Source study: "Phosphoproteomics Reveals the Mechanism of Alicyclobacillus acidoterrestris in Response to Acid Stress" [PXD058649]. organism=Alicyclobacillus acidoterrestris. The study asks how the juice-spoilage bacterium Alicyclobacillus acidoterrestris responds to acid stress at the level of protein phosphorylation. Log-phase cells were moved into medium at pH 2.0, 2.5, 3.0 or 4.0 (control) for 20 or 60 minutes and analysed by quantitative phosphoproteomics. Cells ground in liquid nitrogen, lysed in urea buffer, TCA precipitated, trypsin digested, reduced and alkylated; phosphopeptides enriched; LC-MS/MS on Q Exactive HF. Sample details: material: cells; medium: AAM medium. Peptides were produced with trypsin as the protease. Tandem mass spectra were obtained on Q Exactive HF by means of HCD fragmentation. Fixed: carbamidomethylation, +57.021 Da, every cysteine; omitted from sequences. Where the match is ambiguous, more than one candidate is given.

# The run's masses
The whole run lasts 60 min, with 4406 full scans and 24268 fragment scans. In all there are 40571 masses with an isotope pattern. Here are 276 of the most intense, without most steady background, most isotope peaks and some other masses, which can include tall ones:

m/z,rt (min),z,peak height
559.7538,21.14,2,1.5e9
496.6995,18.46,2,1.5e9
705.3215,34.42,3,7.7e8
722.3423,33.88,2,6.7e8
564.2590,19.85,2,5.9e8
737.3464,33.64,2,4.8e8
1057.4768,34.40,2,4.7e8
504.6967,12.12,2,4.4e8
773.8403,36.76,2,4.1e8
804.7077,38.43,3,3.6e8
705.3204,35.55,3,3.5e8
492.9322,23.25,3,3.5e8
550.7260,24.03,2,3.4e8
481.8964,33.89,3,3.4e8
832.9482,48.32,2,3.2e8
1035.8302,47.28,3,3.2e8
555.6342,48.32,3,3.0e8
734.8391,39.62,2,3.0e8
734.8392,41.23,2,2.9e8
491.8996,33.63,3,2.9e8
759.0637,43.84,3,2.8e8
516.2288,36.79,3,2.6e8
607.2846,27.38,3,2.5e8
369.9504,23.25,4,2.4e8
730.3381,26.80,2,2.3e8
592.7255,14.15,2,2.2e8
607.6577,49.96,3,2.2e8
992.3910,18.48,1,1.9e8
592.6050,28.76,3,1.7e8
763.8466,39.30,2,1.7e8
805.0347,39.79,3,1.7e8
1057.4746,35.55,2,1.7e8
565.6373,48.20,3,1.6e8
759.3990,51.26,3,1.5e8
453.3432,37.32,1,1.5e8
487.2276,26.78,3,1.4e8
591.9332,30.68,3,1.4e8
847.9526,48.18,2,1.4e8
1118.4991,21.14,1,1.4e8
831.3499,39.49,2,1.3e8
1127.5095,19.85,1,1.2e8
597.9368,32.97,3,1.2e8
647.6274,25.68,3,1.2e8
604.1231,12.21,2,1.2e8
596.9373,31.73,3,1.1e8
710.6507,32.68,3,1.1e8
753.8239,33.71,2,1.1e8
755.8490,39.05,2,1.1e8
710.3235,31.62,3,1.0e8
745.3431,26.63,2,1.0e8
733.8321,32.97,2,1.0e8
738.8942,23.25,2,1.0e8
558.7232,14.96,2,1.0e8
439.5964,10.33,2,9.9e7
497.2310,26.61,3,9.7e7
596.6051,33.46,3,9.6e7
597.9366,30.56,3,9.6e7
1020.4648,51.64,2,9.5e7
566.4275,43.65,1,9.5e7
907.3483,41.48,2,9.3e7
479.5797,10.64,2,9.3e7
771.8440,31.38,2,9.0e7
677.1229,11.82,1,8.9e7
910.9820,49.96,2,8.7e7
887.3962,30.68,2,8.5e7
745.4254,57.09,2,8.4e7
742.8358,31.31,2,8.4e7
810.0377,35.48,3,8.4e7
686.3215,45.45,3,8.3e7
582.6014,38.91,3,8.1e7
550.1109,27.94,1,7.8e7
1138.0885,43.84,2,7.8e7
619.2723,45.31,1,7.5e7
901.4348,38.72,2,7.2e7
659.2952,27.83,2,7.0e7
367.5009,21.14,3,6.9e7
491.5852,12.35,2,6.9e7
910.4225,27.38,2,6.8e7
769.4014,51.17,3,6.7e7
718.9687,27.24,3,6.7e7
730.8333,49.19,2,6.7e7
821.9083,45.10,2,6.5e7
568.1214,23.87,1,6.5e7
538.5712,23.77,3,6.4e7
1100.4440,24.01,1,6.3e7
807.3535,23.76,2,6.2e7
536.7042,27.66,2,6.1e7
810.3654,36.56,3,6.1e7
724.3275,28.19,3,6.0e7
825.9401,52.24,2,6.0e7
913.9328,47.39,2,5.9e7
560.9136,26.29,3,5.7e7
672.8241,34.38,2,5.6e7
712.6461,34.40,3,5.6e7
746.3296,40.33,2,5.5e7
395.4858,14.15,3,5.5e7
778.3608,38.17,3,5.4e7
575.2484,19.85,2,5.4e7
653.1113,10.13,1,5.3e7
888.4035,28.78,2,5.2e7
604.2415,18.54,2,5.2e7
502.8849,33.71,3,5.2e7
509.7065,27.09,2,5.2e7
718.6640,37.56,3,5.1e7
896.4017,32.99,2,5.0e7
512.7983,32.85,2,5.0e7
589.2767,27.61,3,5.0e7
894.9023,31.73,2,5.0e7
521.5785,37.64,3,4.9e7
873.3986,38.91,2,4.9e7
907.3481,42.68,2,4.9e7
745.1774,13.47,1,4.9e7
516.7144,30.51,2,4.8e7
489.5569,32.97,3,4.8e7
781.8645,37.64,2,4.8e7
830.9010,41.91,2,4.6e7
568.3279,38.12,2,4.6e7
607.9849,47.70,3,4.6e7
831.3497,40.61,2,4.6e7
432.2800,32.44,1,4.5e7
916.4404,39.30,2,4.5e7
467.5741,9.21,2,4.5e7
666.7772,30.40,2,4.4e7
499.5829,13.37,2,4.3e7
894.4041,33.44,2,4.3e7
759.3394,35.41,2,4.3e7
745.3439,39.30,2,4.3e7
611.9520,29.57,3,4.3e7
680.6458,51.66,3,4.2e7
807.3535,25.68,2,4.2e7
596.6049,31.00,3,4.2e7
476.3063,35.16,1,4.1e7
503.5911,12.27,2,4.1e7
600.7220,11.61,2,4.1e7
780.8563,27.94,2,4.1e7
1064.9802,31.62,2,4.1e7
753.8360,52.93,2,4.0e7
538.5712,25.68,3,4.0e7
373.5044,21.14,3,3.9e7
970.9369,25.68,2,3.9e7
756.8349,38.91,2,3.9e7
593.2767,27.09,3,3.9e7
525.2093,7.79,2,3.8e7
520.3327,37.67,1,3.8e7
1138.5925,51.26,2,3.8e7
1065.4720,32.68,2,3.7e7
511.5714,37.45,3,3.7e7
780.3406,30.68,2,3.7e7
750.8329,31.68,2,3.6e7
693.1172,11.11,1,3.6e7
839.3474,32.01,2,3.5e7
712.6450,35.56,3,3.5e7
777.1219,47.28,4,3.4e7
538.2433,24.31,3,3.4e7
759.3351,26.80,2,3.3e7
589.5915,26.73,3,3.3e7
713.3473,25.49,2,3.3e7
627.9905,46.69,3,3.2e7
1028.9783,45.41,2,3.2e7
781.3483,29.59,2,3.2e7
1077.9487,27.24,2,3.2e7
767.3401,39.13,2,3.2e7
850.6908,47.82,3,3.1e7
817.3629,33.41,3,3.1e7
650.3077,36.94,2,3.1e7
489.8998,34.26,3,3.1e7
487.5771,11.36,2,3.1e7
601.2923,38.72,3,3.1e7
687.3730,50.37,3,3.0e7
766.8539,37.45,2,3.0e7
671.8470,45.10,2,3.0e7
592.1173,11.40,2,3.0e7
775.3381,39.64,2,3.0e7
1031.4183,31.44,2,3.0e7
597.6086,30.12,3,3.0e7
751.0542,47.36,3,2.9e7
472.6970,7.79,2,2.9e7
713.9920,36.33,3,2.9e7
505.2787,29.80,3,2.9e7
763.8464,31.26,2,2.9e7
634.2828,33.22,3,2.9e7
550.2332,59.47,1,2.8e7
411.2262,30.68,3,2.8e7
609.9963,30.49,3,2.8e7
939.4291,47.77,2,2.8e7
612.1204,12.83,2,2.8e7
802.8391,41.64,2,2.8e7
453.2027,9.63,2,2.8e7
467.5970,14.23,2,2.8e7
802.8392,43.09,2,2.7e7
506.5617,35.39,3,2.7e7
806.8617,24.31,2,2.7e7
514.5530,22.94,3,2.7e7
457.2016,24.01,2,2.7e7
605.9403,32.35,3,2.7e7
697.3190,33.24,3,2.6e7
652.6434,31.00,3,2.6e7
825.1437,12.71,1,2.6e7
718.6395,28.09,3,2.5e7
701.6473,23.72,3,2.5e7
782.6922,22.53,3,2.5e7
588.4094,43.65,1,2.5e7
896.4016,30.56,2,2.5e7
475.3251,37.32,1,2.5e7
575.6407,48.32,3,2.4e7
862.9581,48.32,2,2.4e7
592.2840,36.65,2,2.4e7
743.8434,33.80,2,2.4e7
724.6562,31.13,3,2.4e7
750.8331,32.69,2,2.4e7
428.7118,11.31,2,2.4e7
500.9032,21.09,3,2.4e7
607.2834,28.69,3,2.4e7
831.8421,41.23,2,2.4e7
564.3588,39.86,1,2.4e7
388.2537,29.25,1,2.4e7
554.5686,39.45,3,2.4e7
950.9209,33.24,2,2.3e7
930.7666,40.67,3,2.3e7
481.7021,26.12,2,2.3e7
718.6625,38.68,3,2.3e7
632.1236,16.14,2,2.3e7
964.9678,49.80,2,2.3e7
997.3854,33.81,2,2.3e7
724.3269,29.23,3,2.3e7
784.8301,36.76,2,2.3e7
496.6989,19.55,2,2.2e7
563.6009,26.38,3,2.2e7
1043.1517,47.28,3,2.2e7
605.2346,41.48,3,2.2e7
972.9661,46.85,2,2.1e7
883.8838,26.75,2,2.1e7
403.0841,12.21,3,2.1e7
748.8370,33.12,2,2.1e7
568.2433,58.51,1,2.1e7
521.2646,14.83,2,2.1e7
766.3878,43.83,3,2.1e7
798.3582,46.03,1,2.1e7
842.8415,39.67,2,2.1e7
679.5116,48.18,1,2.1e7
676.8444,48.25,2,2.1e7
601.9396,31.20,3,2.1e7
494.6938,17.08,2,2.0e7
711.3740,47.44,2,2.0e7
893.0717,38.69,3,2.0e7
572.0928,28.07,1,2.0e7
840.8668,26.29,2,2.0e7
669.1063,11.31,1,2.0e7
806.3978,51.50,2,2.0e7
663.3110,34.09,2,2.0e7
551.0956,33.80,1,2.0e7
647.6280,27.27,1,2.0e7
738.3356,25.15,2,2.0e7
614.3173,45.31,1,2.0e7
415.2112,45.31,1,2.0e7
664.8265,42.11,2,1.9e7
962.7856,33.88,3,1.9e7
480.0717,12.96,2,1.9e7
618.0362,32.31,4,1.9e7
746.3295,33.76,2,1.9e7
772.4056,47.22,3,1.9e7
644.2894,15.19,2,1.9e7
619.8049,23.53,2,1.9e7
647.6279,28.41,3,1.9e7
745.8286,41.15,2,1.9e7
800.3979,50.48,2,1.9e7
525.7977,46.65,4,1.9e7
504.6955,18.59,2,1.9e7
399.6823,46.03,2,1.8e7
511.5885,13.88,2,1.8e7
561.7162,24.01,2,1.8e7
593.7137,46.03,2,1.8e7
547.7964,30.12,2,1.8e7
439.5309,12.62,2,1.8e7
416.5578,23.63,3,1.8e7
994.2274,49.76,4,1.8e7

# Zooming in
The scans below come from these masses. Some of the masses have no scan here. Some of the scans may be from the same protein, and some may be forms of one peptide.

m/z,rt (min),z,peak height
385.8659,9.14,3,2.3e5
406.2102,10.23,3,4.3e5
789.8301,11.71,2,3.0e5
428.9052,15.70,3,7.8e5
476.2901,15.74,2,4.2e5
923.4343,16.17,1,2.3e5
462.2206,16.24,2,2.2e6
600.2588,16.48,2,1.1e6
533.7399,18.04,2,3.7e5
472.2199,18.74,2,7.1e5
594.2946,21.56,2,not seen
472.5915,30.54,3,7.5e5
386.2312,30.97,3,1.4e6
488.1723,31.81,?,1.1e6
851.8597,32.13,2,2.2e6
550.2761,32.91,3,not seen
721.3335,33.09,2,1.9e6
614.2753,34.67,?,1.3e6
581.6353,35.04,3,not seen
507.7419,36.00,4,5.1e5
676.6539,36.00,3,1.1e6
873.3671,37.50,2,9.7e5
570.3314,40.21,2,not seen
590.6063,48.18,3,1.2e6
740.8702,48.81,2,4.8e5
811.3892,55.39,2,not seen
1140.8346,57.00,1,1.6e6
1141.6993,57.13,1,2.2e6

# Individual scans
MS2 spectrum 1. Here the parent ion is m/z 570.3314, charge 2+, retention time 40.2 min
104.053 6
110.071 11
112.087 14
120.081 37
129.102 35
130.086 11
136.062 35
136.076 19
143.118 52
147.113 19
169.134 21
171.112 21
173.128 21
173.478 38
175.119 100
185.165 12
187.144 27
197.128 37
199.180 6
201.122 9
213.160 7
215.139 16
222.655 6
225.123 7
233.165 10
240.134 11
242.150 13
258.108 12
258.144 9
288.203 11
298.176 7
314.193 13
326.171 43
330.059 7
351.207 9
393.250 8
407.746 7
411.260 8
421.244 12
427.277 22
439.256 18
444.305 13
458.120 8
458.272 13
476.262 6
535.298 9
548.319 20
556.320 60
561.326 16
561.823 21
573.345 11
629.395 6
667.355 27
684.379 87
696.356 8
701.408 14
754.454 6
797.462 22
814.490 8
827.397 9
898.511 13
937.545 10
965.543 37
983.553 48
Peak annotations: 112.087 immonium R-NH3, 175.119 y1, 187.144 int IT-CO, 197.128 a2, 215.139 int IT, 225.123 b2, 242.150 int LQ, 258.108 int QE, 298.176 a3, 314.193 y2-NH3, 326.171 b3, 351.207 y5^2, 407.746 y6^2, 411.260 a4, 421.244 b4-H2O, 427.277 y3-NH3, 439.256 b4, 444.305 y3, 458.272 y7^2, 556.320 y4-NH3, 561.326 precursor-H2O^2, 561.823 precursor-NH3^2, 573.345 y4, 684.379 y5-NH3, 696.356 b6, 701.408 y5, 797.462 y6-NH3, 814.490 y6, 898.511 y7-NH3, 937.545 a8, 965.543 b8
Top candidate: (-17.03)-QITLQELRR
Match probability: 0.99

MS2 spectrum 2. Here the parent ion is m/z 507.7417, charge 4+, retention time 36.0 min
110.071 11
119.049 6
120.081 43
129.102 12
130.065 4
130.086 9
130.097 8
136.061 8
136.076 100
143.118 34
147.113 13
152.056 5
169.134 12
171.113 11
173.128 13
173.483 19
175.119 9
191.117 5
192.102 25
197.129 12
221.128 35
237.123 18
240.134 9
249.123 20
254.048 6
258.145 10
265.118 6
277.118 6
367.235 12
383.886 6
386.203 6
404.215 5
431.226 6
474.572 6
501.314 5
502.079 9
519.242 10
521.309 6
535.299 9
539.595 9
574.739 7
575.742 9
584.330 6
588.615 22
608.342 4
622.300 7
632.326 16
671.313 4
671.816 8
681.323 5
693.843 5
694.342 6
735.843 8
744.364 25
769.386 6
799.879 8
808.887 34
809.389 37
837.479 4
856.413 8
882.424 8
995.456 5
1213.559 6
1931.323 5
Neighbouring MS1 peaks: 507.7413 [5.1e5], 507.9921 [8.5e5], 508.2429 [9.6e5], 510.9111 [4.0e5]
Peak annotations: 110.071 immonium H, 120.081 immonium F, 129.102 y1-H2O, 130.086 y1-NH3, 136.076 immonium Y, 147.113 y1, 221.128 int TF-CO, 237.123 a2, 249.123 int TF, 258.145 y2-H2O, 265.118 b2, 277.118 int FE, 386.203 y3-H2O, 404.215 y3, 519.242 y4, 539.595 y13^3, 588.615 y14^3, 622.300 y15^3, 632.326 y5, 693.843 y11^2, 694.342 y11^2 M+1, 744.364 y12^2, 769.386 y6, 799.879 y13-H2O^2, 808.887 y13^2, 809.389 y13^2 M+1, 856.413 y7, 882.424 y14^2
Top candidate: YTFETSRWTSHLDQEK
Match probability: 0.99

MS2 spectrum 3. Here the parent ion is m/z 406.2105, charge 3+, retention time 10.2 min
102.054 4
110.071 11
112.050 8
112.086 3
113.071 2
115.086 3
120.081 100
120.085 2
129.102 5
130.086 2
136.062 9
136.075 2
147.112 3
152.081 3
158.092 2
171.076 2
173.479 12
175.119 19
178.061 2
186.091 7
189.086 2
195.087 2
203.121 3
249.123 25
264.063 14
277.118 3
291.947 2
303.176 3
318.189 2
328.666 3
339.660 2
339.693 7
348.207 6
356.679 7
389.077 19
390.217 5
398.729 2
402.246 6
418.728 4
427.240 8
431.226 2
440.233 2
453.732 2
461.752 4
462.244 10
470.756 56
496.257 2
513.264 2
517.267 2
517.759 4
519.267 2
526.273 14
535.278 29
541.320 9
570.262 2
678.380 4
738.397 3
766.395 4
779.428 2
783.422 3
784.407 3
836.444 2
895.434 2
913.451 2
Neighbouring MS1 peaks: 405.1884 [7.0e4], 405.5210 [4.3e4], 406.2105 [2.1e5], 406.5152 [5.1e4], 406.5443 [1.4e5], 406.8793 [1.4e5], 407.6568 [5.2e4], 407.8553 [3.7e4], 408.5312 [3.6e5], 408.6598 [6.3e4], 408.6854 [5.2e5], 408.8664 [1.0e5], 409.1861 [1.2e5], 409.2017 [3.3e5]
Peak annotations: 102.054 immonium E, 110.071 immonium H, 112.086 immonium R-NH3, 120.081 immonium F, 158.092 y1-NH3, 175.119 y1, 249.123 a2, 277.118 b2, 303.176 y2, 339.693 y5-NH3^2, 348.207 y5^2, 390.217 y6-NH3^2, 398.729 y6^2, 402.246 y3, 418.728 y7-NH3^2, 427.240 y7^2, 461.752 y8-H2O^2, 462.244 y8-NH3^2, 470.756 y8^2, 526.273 y9-H2O^2, 535.278 y9^2, 541.320 y4-NH3, 678.380 y5-NH3, 779.428 y6-NH3, 836.444 y7-NH3
Top candidate: FESGTHRVQR
Match probability: 0.99

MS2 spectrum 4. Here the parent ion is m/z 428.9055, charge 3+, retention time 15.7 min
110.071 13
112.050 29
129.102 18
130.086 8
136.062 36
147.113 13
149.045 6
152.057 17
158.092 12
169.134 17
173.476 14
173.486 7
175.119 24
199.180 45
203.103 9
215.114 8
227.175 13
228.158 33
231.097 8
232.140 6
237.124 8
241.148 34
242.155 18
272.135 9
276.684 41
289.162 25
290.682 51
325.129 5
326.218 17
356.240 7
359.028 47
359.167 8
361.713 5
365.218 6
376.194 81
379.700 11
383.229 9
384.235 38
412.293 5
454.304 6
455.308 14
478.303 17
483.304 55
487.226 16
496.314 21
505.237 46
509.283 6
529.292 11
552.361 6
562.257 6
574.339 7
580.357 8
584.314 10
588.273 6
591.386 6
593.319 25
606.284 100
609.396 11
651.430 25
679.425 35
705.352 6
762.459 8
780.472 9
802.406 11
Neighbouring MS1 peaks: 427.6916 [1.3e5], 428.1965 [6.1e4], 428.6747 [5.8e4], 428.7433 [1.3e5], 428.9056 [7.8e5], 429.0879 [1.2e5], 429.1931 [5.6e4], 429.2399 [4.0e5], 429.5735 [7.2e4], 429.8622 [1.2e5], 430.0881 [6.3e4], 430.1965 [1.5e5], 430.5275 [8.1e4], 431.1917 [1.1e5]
Peak annotations: 158.092 y1-NH3, 175.119 y1, 203.103 int TE-CO, 215.114 y2-NH3, 231.097 int TE, 232.140 y2, 242.155 b4^2, 272.135 y3-NH3, 289.162 y3, 290.682 b5^2, 356.240 a3, 359.167 y4-NH3, 376.194 y4, 384.235 b3, 455.308 a4, 483.304 b4, 487.226 y5-H2O, 505.237 y5, 529.292 y10^2, 552.361 a5, 580.357 b5, 584.314 y11-H2O^2, 588.273 y6-H2O, 593.319 y11^2, 606.284 y6, 651.430 a6, 679.425 b6, 705.352 y7, 762.459 b7-H2O, 780.472 b7, 802.406 y8
Top candidate: VQRVPVTESGGR
Match probability: 0.99

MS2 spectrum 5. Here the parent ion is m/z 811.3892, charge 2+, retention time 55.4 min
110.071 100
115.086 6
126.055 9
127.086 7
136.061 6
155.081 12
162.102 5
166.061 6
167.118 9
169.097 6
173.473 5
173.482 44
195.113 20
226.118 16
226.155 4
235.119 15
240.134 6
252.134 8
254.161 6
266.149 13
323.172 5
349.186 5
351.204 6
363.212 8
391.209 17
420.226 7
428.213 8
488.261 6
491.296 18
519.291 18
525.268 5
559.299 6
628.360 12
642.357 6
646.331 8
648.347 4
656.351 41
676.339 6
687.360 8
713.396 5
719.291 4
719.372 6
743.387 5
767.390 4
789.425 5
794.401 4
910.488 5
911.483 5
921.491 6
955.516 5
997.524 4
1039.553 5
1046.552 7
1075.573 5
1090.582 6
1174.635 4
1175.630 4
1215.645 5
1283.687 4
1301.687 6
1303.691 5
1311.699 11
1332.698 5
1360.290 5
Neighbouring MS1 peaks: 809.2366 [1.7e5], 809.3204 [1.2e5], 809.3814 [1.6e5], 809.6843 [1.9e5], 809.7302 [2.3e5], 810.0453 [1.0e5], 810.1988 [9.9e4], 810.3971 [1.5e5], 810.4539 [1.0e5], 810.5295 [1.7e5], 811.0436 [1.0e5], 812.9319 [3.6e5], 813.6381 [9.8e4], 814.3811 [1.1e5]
Peak annotations: no assignments
Top candidate: unassigned

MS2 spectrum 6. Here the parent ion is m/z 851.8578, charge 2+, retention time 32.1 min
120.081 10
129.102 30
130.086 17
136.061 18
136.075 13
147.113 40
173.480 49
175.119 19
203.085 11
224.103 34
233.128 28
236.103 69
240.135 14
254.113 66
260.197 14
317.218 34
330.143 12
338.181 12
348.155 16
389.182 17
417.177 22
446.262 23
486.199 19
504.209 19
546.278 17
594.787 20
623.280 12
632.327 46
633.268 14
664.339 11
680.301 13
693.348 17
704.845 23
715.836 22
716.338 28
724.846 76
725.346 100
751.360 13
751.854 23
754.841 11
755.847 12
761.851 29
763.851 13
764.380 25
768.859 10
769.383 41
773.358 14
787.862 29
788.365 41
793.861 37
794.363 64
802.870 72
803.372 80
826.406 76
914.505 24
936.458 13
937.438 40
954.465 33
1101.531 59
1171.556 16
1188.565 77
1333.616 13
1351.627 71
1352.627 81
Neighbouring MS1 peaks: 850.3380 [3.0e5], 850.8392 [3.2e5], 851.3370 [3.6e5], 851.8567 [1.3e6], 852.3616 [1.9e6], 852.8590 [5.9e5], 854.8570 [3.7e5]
Peak annotations: 120.081 immonium F, 129.102 y1-H2O, 130.086 y1-NH3, 136.075 immonium Y, 147.113 y1, 254.113 b3-H3PO4, 260.197 y2, 317.218 y3, 330.143 int PYS-H2O, 348.155 int PYS, 417.177 b4-H3PO4, 446.262 y4, 504.209 b5-H3PO4, 594.787 y11^2, 623.280 int PYSFQ, 632.327 y6, 680.301 int PYSFQG, 715.836 y13-H2O^2, 716.338 y13-H2O^2 M+1, 724.846 y13^2, 725.346 y13^2 M+1, 769.383 y7, 802.870 precursor-H3PO4^2, 803.372 precursor-H3PO4^2 M+1, 826.406 y8, 936.458 y9-H2O, 937.438 y9-NH3, 954.465 y9, 1101.531 y10, 1188.565 y11, 1333.616 y12-H2O, 1351.627 y12, 1352.627 y12 M+1
Top candidate: SS(+79.97)PYSFQGHGEEGLK
Match probability: 0.95

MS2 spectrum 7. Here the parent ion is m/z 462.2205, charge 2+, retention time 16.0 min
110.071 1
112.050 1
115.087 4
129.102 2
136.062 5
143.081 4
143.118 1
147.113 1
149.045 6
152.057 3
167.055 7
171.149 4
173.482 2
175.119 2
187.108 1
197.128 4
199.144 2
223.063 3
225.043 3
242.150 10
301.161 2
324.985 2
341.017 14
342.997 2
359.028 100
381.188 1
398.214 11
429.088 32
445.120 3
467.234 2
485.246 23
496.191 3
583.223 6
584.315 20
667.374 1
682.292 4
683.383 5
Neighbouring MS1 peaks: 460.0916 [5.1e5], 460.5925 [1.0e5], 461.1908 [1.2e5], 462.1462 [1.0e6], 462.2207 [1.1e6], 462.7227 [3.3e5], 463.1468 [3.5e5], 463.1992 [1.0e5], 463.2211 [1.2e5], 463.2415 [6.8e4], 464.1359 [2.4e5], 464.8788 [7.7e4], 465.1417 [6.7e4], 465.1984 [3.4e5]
Peak annotations: 115.087 a2, 143.081 b2, 175.119 y1, 242.150 b3, 301.161 y3-H3PO4, 398.214 y4-H3PO4, 485.246 y5-H3PO4, 496.191 y4, 583.223 y5, 584.315 y6-H3PO4, 682.292 y6, 683.383 y7-H3PO4
Top candidate: AAVVSPGS(+79.97)R
Match probability: 0.98

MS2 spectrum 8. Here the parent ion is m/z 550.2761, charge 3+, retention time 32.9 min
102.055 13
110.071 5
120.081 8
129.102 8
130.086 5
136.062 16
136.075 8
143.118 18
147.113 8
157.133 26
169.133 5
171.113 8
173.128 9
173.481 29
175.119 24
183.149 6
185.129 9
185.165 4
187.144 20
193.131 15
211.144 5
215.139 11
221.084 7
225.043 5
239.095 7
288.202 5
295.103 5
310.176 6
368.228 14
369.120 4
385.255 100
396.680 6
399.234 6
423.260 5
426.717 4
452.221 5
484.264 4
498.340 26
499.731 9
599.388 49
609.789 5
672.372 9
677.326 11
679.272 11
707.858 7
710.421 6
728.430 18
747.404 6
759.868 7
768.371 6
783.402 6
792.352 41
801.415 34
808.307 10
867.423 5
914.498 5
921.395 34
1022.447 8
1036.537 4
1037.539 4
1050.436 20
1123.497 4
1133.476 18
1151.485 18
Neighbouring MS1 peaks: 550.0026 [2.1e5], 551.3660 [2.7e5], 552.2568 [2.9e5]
Peak annotations: 102.055 immonium E, 136.075 immonium Y, 175.119 y1, 183.149 int IP-CO, 193.131 y3^2, 211.144 int IP, 215.139 a2, 288.202 y2, 368.228 y3-NH3, 385.255 y3, 396.680 b6^2, 399.234 b3, 498.340 y4, 599.388 y5, 677.326 b5, 710.421 y6-H2O, 728.430 y6, 768.371 y12^2, 792.352 b6, 921.395 b7, 1022.447 a8, 1050.436 b8, 1123.497 a9, 1133.476 b9-H2O, 1151.485 b9
Top candidate: IERYDDEETIPLR
Match probability: 0.99

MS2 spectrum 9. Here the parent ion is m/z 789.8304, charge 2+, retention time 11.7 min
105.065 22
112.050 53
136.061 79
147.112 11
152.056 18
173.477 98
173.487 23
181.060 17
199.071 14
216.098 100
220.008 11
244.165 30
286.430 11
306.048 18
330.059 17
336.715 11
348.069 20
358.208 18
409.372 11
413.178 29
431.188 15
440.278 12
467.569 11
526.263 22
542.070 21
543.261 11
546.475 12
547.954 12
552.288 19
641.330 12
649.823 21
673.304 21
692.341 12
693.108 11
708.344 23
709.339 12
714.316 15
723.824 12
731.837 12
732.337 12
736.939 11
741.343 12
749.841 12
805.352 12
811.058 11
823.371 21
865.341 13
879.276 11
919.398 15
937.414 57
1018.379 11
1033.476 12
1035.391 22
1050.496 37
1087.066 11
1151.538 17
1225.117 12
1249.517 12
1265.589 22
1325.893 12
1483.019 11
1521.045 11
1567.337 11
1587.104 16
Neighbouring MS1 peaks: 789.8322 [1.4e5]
Peak annotations: 147.112 y1, 199.071 b2-NH3, 216.098 b2, 244.165 y2, 358.208 y3, 413.178 b4-H2O, 431.188 b4, 526.263 b5-H2O, 552.288 y5, 708.344 y7-H3PO4, 823.371 y8-H3PO4, 937.414 y9-H3PO4, 1035.391 y9, 1050.496 y10-H3PO4, 1151.538 y11-H3PO4, 1249.517 y11, 1265.589 y12-H3PO4
Top candidate: SQNTLNDSS(+79.97)GHNPK
Match probability: 0.55
Other possibilities: SQNTLNDS(+79.97)SGHNPK - 0.45

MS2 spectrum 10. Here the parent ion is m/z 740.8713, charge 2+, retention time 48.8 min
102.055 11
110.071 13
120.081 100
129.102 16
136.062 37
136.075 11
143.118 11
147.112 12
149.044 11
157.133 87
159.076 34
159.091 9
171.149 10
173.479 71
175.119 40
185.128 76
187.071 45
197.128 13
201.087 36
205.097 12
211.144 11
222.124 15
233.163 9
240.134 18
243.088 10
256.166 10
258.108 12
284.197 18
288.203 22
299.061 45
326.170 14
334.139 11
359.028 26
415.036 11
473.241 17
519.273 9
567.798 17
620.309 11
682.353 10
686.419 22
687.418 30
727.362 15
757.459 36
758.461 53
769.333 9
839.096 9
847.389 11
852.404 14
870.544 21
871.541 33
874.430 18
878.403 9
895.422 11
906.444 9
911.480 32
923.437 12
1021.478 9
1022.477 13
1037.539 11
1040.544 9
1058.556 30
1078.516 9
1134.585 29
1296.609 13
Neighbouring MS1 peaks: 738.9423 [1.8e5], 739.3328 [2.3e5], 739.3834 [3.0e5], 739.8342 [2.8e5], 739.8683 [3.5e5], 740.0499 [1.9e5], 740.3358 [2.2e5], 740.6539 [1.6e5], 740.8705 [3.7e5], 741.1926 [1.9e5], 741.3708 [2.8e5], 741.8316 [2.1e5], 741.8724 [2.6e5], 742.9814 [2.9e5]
Peak annotations: 102.055 immonium E, 120.081 immonium F, 157.133 a2, 185.128 b2, 201.087 y2-H2O, 256.166 b3, 258.108 y3-H2O, 326.170 int PID, 334.139 int FGE, 473.241 int PIDF, 620.309 int PIDFF, 895.422 y8, 911.480 b9, 1040.544 b10-H2O, 1058.556 b10, 1296.609 y12
Top candidate: LAADSKPIDFFGEA
Match probability: 0.75
Other possibilities: other - 0.25

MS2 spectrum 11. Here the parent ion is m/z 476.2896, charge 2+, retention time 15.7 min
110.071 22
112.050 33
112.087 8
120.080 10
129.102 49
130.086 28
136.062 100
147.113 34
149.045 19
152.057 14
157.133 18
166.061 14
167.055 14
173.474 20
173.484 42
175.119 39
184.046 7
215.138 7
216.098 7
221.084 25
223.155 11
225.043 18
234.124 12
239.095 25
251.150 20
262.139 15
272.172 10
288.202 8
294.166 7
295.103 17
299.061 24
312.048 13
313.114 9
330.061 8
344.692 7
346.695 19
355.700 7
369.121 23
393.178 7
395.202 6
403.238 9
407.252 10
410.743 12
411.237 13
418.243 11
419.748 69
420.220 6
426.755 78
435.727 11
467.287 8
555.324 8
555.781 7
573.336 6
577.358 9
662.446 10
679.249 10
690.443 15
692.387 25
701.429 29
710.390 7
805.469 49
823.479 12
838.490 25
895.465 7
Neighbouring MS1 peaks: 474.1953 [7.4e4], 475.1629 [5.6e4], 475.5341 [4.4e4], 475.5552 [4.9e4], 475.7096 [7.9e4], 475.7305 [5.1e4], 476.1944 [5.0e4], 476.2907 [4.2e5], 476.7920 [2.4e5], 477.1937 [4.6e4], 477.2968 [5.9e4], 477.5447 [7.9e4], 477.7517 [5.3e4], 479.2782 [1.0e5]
Peak annotations: 110.071 immonium H, 112.087 immonium R-NH3, 129.102 y1-H2O, 130.086 y1-NH3, 147.113 y1, 223.155 a2, 251.150 b2, 262.139 y2, 403.238 b7^2, 407.252 b3, 410.743 y7-H2O^2, 411.237 y7-NH3^2, 419.748 y7^2, 467.287 precursor-H2O^2, 577.358 b5, 662.446 a6, 690.443 b6, 701.429 y6, 805.469 b7, 838.490 y7
Top candidate: IHRLGLDK
Match probability: 0.99

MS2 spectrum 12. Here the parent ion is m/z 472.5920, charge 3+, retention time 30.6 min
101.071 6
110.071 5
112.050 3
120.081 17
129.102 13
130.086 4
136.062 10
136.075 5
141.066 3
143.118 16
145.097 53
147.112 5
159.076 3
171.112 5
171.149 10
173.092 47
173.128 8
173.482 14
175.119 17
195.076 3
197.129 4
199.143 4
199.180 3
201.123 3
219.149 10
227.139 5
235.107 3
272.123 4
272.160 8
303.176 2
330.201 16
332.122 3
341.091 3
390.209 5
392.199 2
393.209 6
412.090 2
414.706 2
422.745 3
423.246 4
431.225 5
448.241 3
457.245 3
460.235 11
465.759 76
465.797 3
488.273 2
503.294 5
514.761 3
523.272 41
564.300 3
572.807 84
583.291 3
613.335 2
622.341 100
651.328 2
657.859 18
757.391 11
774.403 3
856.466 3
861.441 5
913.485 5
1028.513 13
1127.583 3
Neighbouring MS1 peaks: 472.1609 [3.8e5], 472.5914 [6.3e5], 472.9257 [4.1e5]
Peak annotations: 143.118 int AV-CO, 145.097 a2, 171.112 int AV, 171.149 int VV-CO, 173.092 b2, 173.128 int LS-CO, 175.119 y1, 199.143 int VV, 201.123 int LS, 272.123 int VDG, 272.160 b3, 303.176 y3, 330.201 y6^2, 390.209 y4, 457.245 b9^2, 465.759 y9^2, 503.294 y5, 514.761 y10-NH3^2, 523.272 y10^2, 572.807 y11^2, 613.335 y12-H2O^2, 622.341 y12^2, 657.859 y13^2, 757.391 y7-NH3, 856.466 y8-NH3, 1028.513 y10-NH3, 1127.583 y11-NH3
Top candidate: TAVVDGVDRLSGAR
Match probability: 0.99

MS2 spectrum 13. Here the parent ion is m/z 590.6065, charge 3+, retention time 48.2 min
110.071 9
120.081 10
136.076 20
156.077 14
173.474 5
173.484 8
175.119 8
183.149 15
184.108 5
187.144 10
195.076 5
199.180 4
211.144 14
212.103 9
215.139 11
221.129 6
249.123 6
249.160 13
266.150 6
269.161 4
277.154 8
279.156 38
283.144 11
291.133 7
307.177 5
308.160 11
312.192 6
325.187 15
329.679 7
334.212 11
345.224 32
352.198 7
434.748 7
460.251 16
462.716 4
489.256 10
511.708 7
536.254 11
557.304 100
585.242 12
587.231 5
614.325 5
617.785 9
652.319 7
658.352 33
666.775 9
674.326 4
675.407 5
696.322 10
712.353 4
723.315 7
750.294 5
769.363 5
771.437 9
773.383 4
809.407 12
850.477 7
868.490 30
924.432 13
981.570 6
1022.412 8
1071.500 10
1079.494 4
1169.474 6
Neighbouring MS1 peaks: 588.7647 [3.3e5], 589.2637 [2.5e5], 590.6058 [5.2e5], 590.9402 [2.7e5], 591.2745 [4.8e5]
Peak annotations: 110.071 immonium H, 120.081 immonium F, 136.076 immonium Y, 156.077 y1, 184.108 a2, 195.076 b2-NH3, 212.103 b2, 269.161 y2, 307.177 b3-H2O, 308.160 b3-NH3, 325.187 b3, 352.198 y3-H3PO4, 462.716 y8-H3PO4^2, 489.256 y4-H3PO4, 511.708 y8^2, 536.254 y9-H3PO4^2, 585.242 y9^2, 587.231 y4, 617.785 y10-H3PO4^2, 652.319 y5-H3PO4, 666.775 y10^2, 674.326 y11-H3PO4^2, 723.315 y11^2, 750.294 y5, 924.432 y8-H3PO4, 1022.412 y8, 1071.500 y9-H3PO4, 1169.474 y9
Top candidate: NPLLYFGSQYHT(+79.97)LH
Match probability: 0.99

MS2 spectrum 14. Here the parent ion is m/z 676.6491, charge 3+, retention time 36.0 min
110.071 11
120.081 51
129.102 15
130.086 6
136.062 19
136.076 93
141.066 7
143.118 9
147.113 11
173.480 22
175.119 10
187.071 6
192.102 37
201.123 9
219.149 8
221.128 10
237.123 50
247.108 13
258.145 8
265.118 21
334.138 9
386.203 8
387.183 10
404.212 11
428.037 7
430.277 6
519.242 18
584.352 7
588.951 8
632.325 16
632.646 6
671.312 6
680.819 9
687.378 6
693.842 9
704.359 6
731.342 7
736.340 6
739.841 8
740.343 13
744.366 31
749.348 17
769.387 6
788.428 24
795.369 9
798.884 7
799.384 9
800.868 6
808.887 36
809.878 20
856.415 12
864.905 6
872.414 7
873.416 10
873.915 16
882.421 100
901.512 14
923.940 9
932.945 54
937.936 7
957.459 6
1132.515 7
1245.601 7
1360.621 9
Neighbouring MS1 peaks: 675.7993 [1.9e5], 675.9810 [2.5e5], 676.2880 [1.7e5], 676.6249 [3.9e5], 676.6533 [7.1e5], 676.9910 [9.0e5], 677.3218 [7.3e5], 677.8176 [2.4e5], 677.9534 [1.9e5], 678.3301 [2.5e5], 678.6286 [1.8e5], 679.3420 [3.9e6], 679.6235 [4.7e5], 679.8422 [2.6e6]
Same neutral mass as scan 2, in a different charge state and at about the same time. Recurring here: scan 2's y4, y5, y6, y7, y11^2, y12^2, y13^2 and y14^2.
Peak annotations: 110.071 immonium H, 120.081 immonium F, 129.102 y1-H2O, 130.086 y1-NH3, 136.076 immonium Y, 147.113 y1, 237.123 a2, 247.108 b2-H2O, 258.145 y2-H2O, 265.118 b2, 386.203 y3-H2O, 387.183 y3-NH3, 404.212 y3, 519.242 y4, 632.325 y5, 693.842 y11^2, 744.366 y12^2, 769.387 y6, 808.887 y13^2, 856.415 y7, 873.416 y14-H2O^2, 873.915 y14-NH3^2, 882.421 y14^2, 923.940 y15-H2O^2, 932.945 y15^2, 957.459 y8
Top candidate: YTFETSRWTSHLDQEK
Match probability: 0.90

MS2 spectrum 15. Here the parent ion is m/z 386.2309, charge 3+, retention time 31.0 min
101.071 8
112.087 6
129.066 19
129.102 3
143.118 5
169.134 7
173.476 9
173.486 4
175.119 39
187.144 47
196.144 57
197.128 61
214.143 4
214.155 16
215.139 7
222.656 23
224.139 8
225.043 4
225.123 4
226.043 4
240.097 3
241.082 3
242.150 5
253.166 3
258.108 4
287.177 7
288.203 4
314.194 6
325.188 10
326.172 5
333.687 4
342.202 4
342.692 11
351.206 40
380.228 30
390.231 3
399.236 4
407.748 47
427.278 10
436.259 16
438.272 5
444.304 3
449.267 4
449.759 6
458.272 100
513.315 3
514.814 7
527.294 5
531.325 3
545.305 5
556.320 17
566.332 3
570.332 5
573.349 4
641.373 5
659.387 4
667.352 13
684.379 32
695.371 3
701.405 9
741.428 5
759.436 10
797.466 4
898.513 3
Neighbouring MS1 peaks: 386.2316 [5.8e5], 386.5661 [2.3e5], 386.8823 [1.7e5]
Against scan 1, this peptide measures about 17.02 Da heavier. Recurring here: scan 1's y1, y3, y4, y5, y5^2, y6^2 and y7^2. Moved by the same mass: that scan's b2 to 242.150.
Peak annotations: 101.071 a1, 112.087 immonium R-NH3, 175.119 y1, 187.144 int IT-CO, 197.128 int IT-H2O, 214.143 y3-NH3^2, 214.155 a2, 215.139 int IT, 222.656 y3^2, 224.139 b2-H2O, 225.123 b2-NH3, 240.097 int QE-H2O, 242.150 b2, 258.108 int QE, 287.177 y4^2, 314.194 y2-NH3, 325.188 b3-H2O, 326.172 b3-NH3, 342.202 y5-H2O^2, 342.692 y5-NH3^2, 351.206 y5^2, 380.228 precursor-H2O^3, 399.236 y6-NH3^2, 407.748 y6^2, 427.278 y3-NH3, 438.272 b4-H2O, 444.304 y3, 449.267 y7-H2O^2, 449.759 y7-NH3^2, 458.272 y7^2, 514.814 y8^2, 527.294 int QELR, 556.320 y4-NH3, 566.332 b5-H2O, 573.349 y4, 684.379 y5-NH3, 695.371 b6-H2O, 701.405 y5, 797.466 y6-NH3, 898.513 y7-NH3
Top candidate: QITLQELRR
Match probability: 0.99

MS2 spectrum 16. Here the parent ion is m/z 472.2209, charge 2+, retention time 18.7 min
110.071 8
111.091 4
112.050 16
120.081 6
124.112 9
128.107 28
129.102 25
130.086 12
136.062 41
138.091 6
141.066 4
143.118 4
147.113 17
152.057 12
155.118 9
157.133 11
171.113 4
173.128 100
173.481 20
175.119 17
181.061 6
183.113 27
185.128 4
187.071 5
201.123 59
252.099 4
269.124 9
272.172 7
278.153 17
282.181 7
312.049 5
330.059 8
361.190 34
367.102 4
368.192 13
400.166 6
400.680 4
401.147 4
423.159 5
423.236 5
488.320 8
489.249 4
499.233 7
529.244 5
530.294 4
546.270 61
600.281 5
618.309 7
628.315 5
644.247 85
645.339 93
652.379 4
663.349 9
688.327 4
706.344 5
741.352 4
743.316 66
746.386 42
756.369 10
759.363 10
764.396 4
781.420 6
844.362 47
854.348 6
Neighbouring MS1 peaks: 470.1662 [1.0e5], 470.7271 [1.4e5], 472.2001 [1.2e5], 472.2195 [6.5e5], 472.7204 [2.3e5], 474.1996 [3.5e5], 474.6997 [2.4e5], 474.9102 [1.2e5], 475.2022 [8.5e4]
Peak annotations: 129.102 y1-H2O, 130.086 y1-NH3, 147.113 y1, 173.128 a2, 183.113 b2-H2O, 201.123 b2, 278.153 y2, 282.181 b3-H2O, 361.190 y3-H3PO4, 367.102 int GQT(+79.97), 489.249 y4-H3PO4, 546.270 y5-H3PO4, 644.247 y5, 645.339 y6-H3PO4, 743.316 y6, 746.386 y7-H3PO4, 844.362 y7
Top candidate: VTVGQT(+79.97)MK
Match probability: 0.99

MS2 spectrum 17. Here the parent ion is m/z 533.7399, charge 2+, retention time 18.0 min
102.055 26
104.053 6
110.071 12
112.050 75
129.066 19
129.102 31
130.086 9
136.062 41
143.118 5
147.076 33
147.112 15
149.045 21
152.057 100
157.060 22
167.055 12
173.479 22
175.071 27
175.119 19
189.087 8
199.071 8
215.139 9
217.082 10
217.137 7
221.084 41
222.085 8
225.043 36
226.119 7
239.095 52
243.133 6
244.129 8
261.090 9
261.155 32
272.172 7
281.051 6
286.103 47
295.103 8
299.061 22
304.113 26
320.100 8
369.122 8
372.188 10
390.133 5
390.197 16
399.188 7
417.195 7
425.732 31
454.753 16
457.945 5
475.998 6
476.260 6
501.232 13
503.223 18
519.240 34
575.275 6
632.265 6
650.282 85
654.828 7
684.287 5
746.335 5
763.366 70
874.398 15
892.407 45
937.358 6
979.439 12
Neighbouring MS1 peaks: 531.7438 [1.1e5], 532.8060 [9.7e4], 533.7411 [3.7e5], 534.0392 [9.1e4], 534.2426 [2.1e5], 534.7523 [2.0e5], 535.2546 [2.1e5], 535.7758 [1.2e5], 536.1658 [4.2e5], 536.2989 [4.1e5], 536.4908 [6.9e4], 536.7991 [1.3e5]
Peak annotations: 102.055 immonium E, 104.053 immonium M, 129.102 y1-H2O, 130.086 y1-NH3, 147.076 a2, 147.112 y1, 157.060 b2-H2O, 175.071 b2, 189.087 int SE-CO, 199.071 int SE-H2O, 215.139 int EL-CO, 217.082 int SE, 243.133 int EL, 244.129 y2-NH3, 261.090 int ME, 261.155 y2, 286.103 b3-H2O, 304.113 b3, 372.188 y3-H2O, 390.133 int MEE, 390.197 y3, 399.188 b4-H2O, 417.195 b4, 501.232 y4-H2O, 519.240 y4, 632.265 y5-H2O, 650.282 y5, 746.335 y6-NH3, 763.366 y6, 874.398 y7-H2O, 892.407 y7, 979.439 y8
Top candidate: SSELMEENK
Match probability: 0.99

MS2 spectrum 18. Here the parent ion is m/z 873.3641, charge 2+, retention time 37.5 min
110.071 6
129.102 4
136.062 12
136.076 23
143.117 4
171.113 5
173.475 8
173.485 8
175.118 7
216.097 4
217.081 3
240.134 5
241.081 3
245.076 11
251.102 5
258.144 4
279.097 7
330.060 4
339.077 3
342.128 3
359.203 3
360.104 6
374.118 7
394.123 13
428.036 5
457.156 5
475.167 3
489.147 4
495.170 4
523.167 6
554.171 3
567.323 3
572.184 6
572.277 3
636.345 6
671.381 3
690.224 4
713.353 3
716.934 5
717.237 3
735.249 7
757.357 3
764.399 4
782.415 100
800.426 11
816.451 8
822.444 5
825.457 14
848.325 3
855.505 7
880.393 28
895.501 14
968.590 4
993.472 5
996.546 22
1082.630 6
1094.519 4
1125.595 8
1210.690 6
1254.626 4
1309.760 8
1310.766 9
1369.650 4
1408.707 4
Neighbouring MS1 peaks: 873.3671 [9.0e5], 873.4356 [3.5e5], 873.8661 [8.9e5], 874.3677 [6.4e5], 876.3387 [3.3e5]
Peak annotations: 136.076 immonium Y, 216.097 y3-H3PO4, 217.081 int DE-CO, 245.076 int DE, 251.102 a2, 279.097 b2, 360.104 int DDE, 374.118 int DEE, 394.123 b3, 475.167 int DEET, 489.147 int DDEE, 495.170 a4, 523.167 b4, 567.323 int PLRAE, 572.277 y6-H3PO4, 735.249 b6-H2O, 782.415 y8-H3PO4, 848.325 b7-H2O, 880.393 y8, 895.501 y9-H3PO4, 993.472 y9, 996.546 y10-H3PO4, 1094.519 y10, 1125.595 y11-H3PO4, 1254.626 y12-H3PO4, 1369.650 y13-H3PO4
Top candidate: YDDEETIPLRAES(+79.97)AG
Match probability: 0.99

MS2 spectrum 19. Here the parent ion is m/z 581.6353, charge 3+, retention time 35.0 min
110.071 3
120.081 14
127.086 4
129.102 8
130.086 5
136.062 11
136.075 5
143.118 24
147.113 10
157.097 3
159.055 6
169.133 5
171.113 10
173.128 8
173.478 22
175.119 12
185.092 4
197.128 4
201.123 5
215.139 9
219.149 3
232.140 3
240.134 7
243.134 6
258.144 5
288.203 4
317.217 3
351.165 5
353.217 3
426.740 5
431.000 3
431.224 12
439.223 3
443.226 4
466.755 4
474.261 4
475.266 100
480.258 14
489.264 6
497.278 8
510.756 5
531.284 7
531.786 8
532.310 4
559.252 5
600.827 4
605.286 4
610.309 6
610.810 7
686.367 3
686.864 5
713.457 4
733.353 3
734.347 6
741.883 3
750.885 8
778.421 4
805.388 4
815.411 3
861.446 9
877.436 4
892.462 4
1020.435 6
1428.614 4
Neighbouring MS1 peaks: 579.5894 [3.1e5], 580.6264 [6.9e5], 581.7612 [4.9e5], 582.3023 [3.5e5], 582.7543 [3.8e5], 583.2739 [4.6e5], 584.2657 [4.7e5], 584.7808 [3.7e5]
Peak annotations: 129.102 y1-H2O, 130.086 y1-NH3, 147.113 y1, 215.139 a2, 243.134 b2, 317.217 y3, 686.367 y13^2, 686.864 y13^2 M+1, 733.353 b14-H2O^2, 741.883 y14-H2O^2, 750.885 y14^2, 815.411 y15^2
Top candidate: LEEAGAQIEDRVDGIK
Match probability: 0.90

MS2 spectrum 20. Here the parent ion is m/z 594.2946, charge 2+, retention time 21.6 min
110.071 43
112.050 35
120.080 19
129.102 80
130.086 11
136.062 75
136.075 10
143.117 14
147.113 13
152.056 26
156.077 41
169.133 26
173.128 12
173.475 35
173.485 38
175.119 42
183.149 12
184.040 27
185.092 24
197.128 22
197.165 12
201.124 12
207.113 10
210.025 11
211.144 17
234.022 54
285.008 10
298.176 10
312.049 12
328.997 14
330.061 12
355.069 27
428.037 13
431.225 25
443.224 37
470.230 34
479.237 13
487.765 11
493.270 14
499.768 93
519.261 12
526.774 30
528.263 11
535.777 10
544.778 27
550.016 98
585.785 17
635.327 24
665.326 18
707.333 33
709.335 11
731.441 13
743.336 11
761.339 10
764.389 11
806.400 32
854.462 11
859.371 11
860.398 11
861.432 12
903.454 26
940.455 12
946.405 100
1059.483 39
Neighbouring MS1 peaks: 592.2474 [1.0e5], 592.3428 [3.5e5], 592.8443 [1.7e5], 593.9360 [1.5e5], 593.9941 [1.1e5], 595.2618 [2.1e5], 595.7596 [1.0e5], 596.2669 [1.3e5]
Peak annotations: 136.075 immonium Y, 175.119 y1, 443.224 y4-NH3, 585.785 precursor-NH3^2, 859.371 y7, 946.405 y8, 1059.483 y9
Top candidate: KISY(+79.97)GVGVER
Match probability: 0.85
Other possibilities: other - 0.15

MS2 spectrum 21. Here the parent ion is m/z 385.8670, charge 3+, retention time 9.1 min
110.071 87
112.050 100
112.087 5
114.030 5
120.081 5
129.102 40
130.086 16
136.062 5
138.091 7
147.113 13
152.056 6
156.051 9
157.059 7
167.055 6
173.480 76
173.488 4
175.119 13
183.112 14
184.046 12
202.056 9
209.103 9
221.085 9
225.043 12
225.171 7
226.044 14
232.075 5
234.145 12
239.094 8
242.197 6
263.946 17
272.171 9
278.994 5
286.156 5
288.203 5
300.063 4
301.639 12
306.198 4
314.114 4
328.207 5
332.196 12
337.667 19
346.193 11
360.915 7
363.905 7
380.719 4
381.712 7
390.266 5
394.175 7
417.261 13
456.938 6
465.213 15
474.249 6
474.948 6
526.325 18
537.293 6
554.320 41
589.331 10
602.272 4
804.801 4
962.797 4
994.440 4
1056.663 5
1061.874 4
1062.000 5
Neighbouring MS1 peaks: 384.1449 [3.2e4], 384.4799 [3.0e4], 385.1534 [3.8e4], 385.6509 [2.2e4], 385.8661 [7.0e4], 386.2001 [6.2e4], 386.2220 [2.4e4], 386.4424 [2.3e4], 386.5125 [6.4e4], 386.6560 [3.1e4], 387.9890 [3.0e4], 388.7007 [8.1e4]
Peak annotations: 110.071 immonium H, 112.087 immonium R-NH3, 120.081 immonium F, 129.102 y1-H2O, 130.086 y1-NH3, 147.113 y1, 234.145 y2, 242.197 a2, 301.639 y5^2, 346.193 b5^2, 381.712 b6^2, 394.175 y3, 417.261 b3, 465.213 y4, 526.325 a4, 537.293 b4-NH3, 554.320 b4, 602.272 y5
Top candidate: RIFHHACSK
Match probability: 0.99

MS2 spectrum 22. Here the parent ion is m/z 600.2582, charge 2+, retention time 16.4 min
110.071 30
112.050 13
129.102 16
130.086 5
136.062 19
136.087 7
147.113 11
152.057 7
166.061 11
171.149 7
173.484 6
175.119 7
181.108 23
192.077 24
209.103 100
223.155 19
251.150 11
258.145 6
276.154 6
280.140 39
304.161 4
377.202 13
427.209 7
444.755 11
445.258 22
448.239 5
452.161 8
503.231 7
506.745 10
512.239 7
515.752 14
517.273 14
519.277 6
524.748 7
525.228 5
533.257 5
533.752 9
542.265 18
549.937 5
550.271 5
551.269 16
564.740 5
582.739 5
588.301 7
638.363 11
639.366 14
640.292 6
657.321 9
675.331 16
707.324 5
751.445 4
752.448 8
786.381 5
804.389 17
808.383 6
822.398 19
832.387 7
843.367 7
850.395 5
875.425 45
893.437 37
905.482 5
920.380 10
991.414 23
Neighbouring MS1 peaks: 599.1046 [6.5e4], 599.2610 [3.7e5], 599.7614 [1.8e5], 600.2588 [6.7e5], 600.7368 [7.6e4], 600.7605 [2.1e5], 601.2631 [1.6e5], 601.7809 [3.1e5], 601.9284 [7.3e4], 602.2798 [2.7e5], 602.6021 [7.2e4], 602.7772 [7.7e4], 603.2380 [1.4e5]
Peak annotations: 110.071 immonium H, 129.102 y1-H2O, 130.086 y1-NH3, 147.113 y1, 181.108 a2, 209.103 b2, 258.145 y2-H2O, 276.154 y2, 280.140 b3, 377.202 y3, 427.209 b4, 448.239 y4, 515.752 y10-H3PO4^2, 519.277 y5, 551.269 precursor-H3PO4^2, 564.740 y10^2, 588.301 y6-H3PO4, 675.331 y7-H3PO4, 822.398 y8-H3PO4, 893.437 y9-H3PO4, 920.380 y8, 991.414 y9
Top candidate: AHAFSS(+79.97)AATEK
Match probability: 0.85
Other possibilities: AHAFS(+79.97)SAATEK - 0.15

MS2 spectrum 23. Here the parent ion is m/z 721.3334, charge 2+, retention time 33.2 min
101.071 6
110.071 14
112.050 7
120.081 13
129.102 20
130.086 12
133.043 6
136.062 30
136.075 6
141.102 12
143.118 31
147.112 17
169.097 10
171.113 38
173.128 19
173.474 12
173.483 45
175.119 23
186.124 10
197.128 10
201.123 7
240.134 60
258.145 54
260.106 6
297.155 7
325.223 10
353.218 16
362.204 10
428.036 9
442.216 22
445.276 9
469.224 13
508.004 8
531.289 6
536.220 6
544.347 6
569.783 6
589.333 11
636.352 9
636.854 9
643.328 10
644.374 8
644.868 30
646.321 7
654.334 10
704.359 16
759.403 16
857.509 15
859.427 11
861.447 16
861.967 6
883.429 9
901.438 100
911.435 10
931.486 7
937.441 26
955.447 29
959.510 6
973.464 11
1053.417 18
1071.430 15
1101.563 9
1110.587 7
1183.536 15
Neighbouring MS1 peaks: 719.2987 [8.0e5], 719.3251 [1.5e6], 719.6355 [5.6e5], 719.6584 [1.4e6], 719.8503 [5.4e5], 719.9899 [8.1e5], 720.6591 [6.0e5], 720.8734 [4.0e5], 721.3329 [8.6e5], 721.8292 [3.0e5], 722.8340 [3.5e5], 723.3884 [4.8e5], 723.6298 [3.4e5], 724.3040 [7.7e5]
Peak annotations: no assignments
Top candidate: unknown

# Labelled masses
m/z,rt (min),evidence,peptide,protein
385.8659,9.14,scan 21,RIFHHACSK,HAD family hydrolase (T0CWP6)
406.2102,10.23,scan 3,FESGTHRVQR,prfA
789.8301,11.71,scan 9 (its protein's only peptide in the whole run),SQNTLNDSS(+79.97)GHNPK (site uncertain),DoxX family protein (T0BYD4) (rests on one peptide)
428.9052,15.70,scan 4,VQRVPVTESGGR,prfA
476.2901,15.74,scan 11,IHRLGLDK,HAD family hydrolase (T0CWP6)
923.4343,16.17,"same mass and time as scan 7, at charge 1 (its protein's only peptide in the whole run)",AAVVSPGS(+79.97)R,menD (rests on one peptide)
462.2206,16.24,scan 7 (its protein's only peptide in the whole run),AAVVSPGS(+79.97)R,menD (rests on one peptide)
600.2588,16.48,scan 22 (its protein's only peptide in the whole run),AHAFSS(+79.97)AATEK (site uncertain),rplO (rests on one peptide)
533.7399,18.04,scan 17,SSELMEENK,rplW
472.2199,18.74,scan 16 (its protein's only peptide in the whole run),VTVGQT(+79.97)MK,Uncharacterized protein (T0BW91) (rests on one peptide)
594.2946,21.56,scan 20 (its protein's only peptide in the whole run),KISY(+79.97)GVGVER,rplS (rests on one peptide)
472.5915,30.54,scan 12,TAVVDGVDRLSGAR,murA
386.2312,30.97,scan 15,QITLQELRR,HAD family hydrolase (T0CWP6)
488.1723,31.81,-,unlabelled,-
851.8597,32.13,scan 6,SS(+79.97)PYSFQGHGEEGLK,aroF
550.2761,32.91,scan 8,IERYDDEETIPLR,murA
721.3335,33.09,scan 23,unlabelled,-
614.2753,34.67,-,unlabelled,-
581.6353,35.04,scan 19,LEEAGAQIEDRVDGIK,murA
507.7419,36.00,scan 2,YTFETSRWTSHLDQEK,HAD family hydrolase (T0CWP6)
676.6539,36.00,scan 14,YTFETSRWTSHLDQEK,HAD family hydrolase (T0CWP6)
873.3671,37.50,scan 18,YDDEETIPLRAES(+79.97)AG,murA
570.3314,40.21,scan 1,(-17.03)-QITLQELRR,HAD family hydrolase (T0CWP6)
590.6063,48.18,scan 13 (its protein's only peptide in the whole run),NPLLYFGSQYHT(+79.97)LH,Flavin reductase family protein (T0CVL7) (rests on one peptide)
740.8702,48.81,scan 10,LAADSKPIDFFGEA (uncertain),"rplW, if the peptide is right"
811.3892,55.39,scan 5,unlabelled,-
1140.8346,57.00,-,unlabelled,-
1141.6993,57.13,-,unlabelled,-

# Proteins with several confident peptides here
- Scans 1, 2, 11, 14, 15 and 21: 4 peptides of HAD family hydrolase (K1I37_21270, T0CWP6). These scans cover residues 28-43, 63-71, 139-146 and 167-175 of its 233 residues.
- Scans 3 and 4: 2 peptides of Peptide chain release factor 1 (prfA, T0BNC7). These scans cover residues 176-194 of its 357 residues.
- Scans 8, 12, 18 and 19: 4 peptides of UDP-N-acetylglucosamine 1-carboxyvinyltransferase (murA, T0D764). These scans cover residues 269-284, 355-368 and 417-434 of its 434 residues.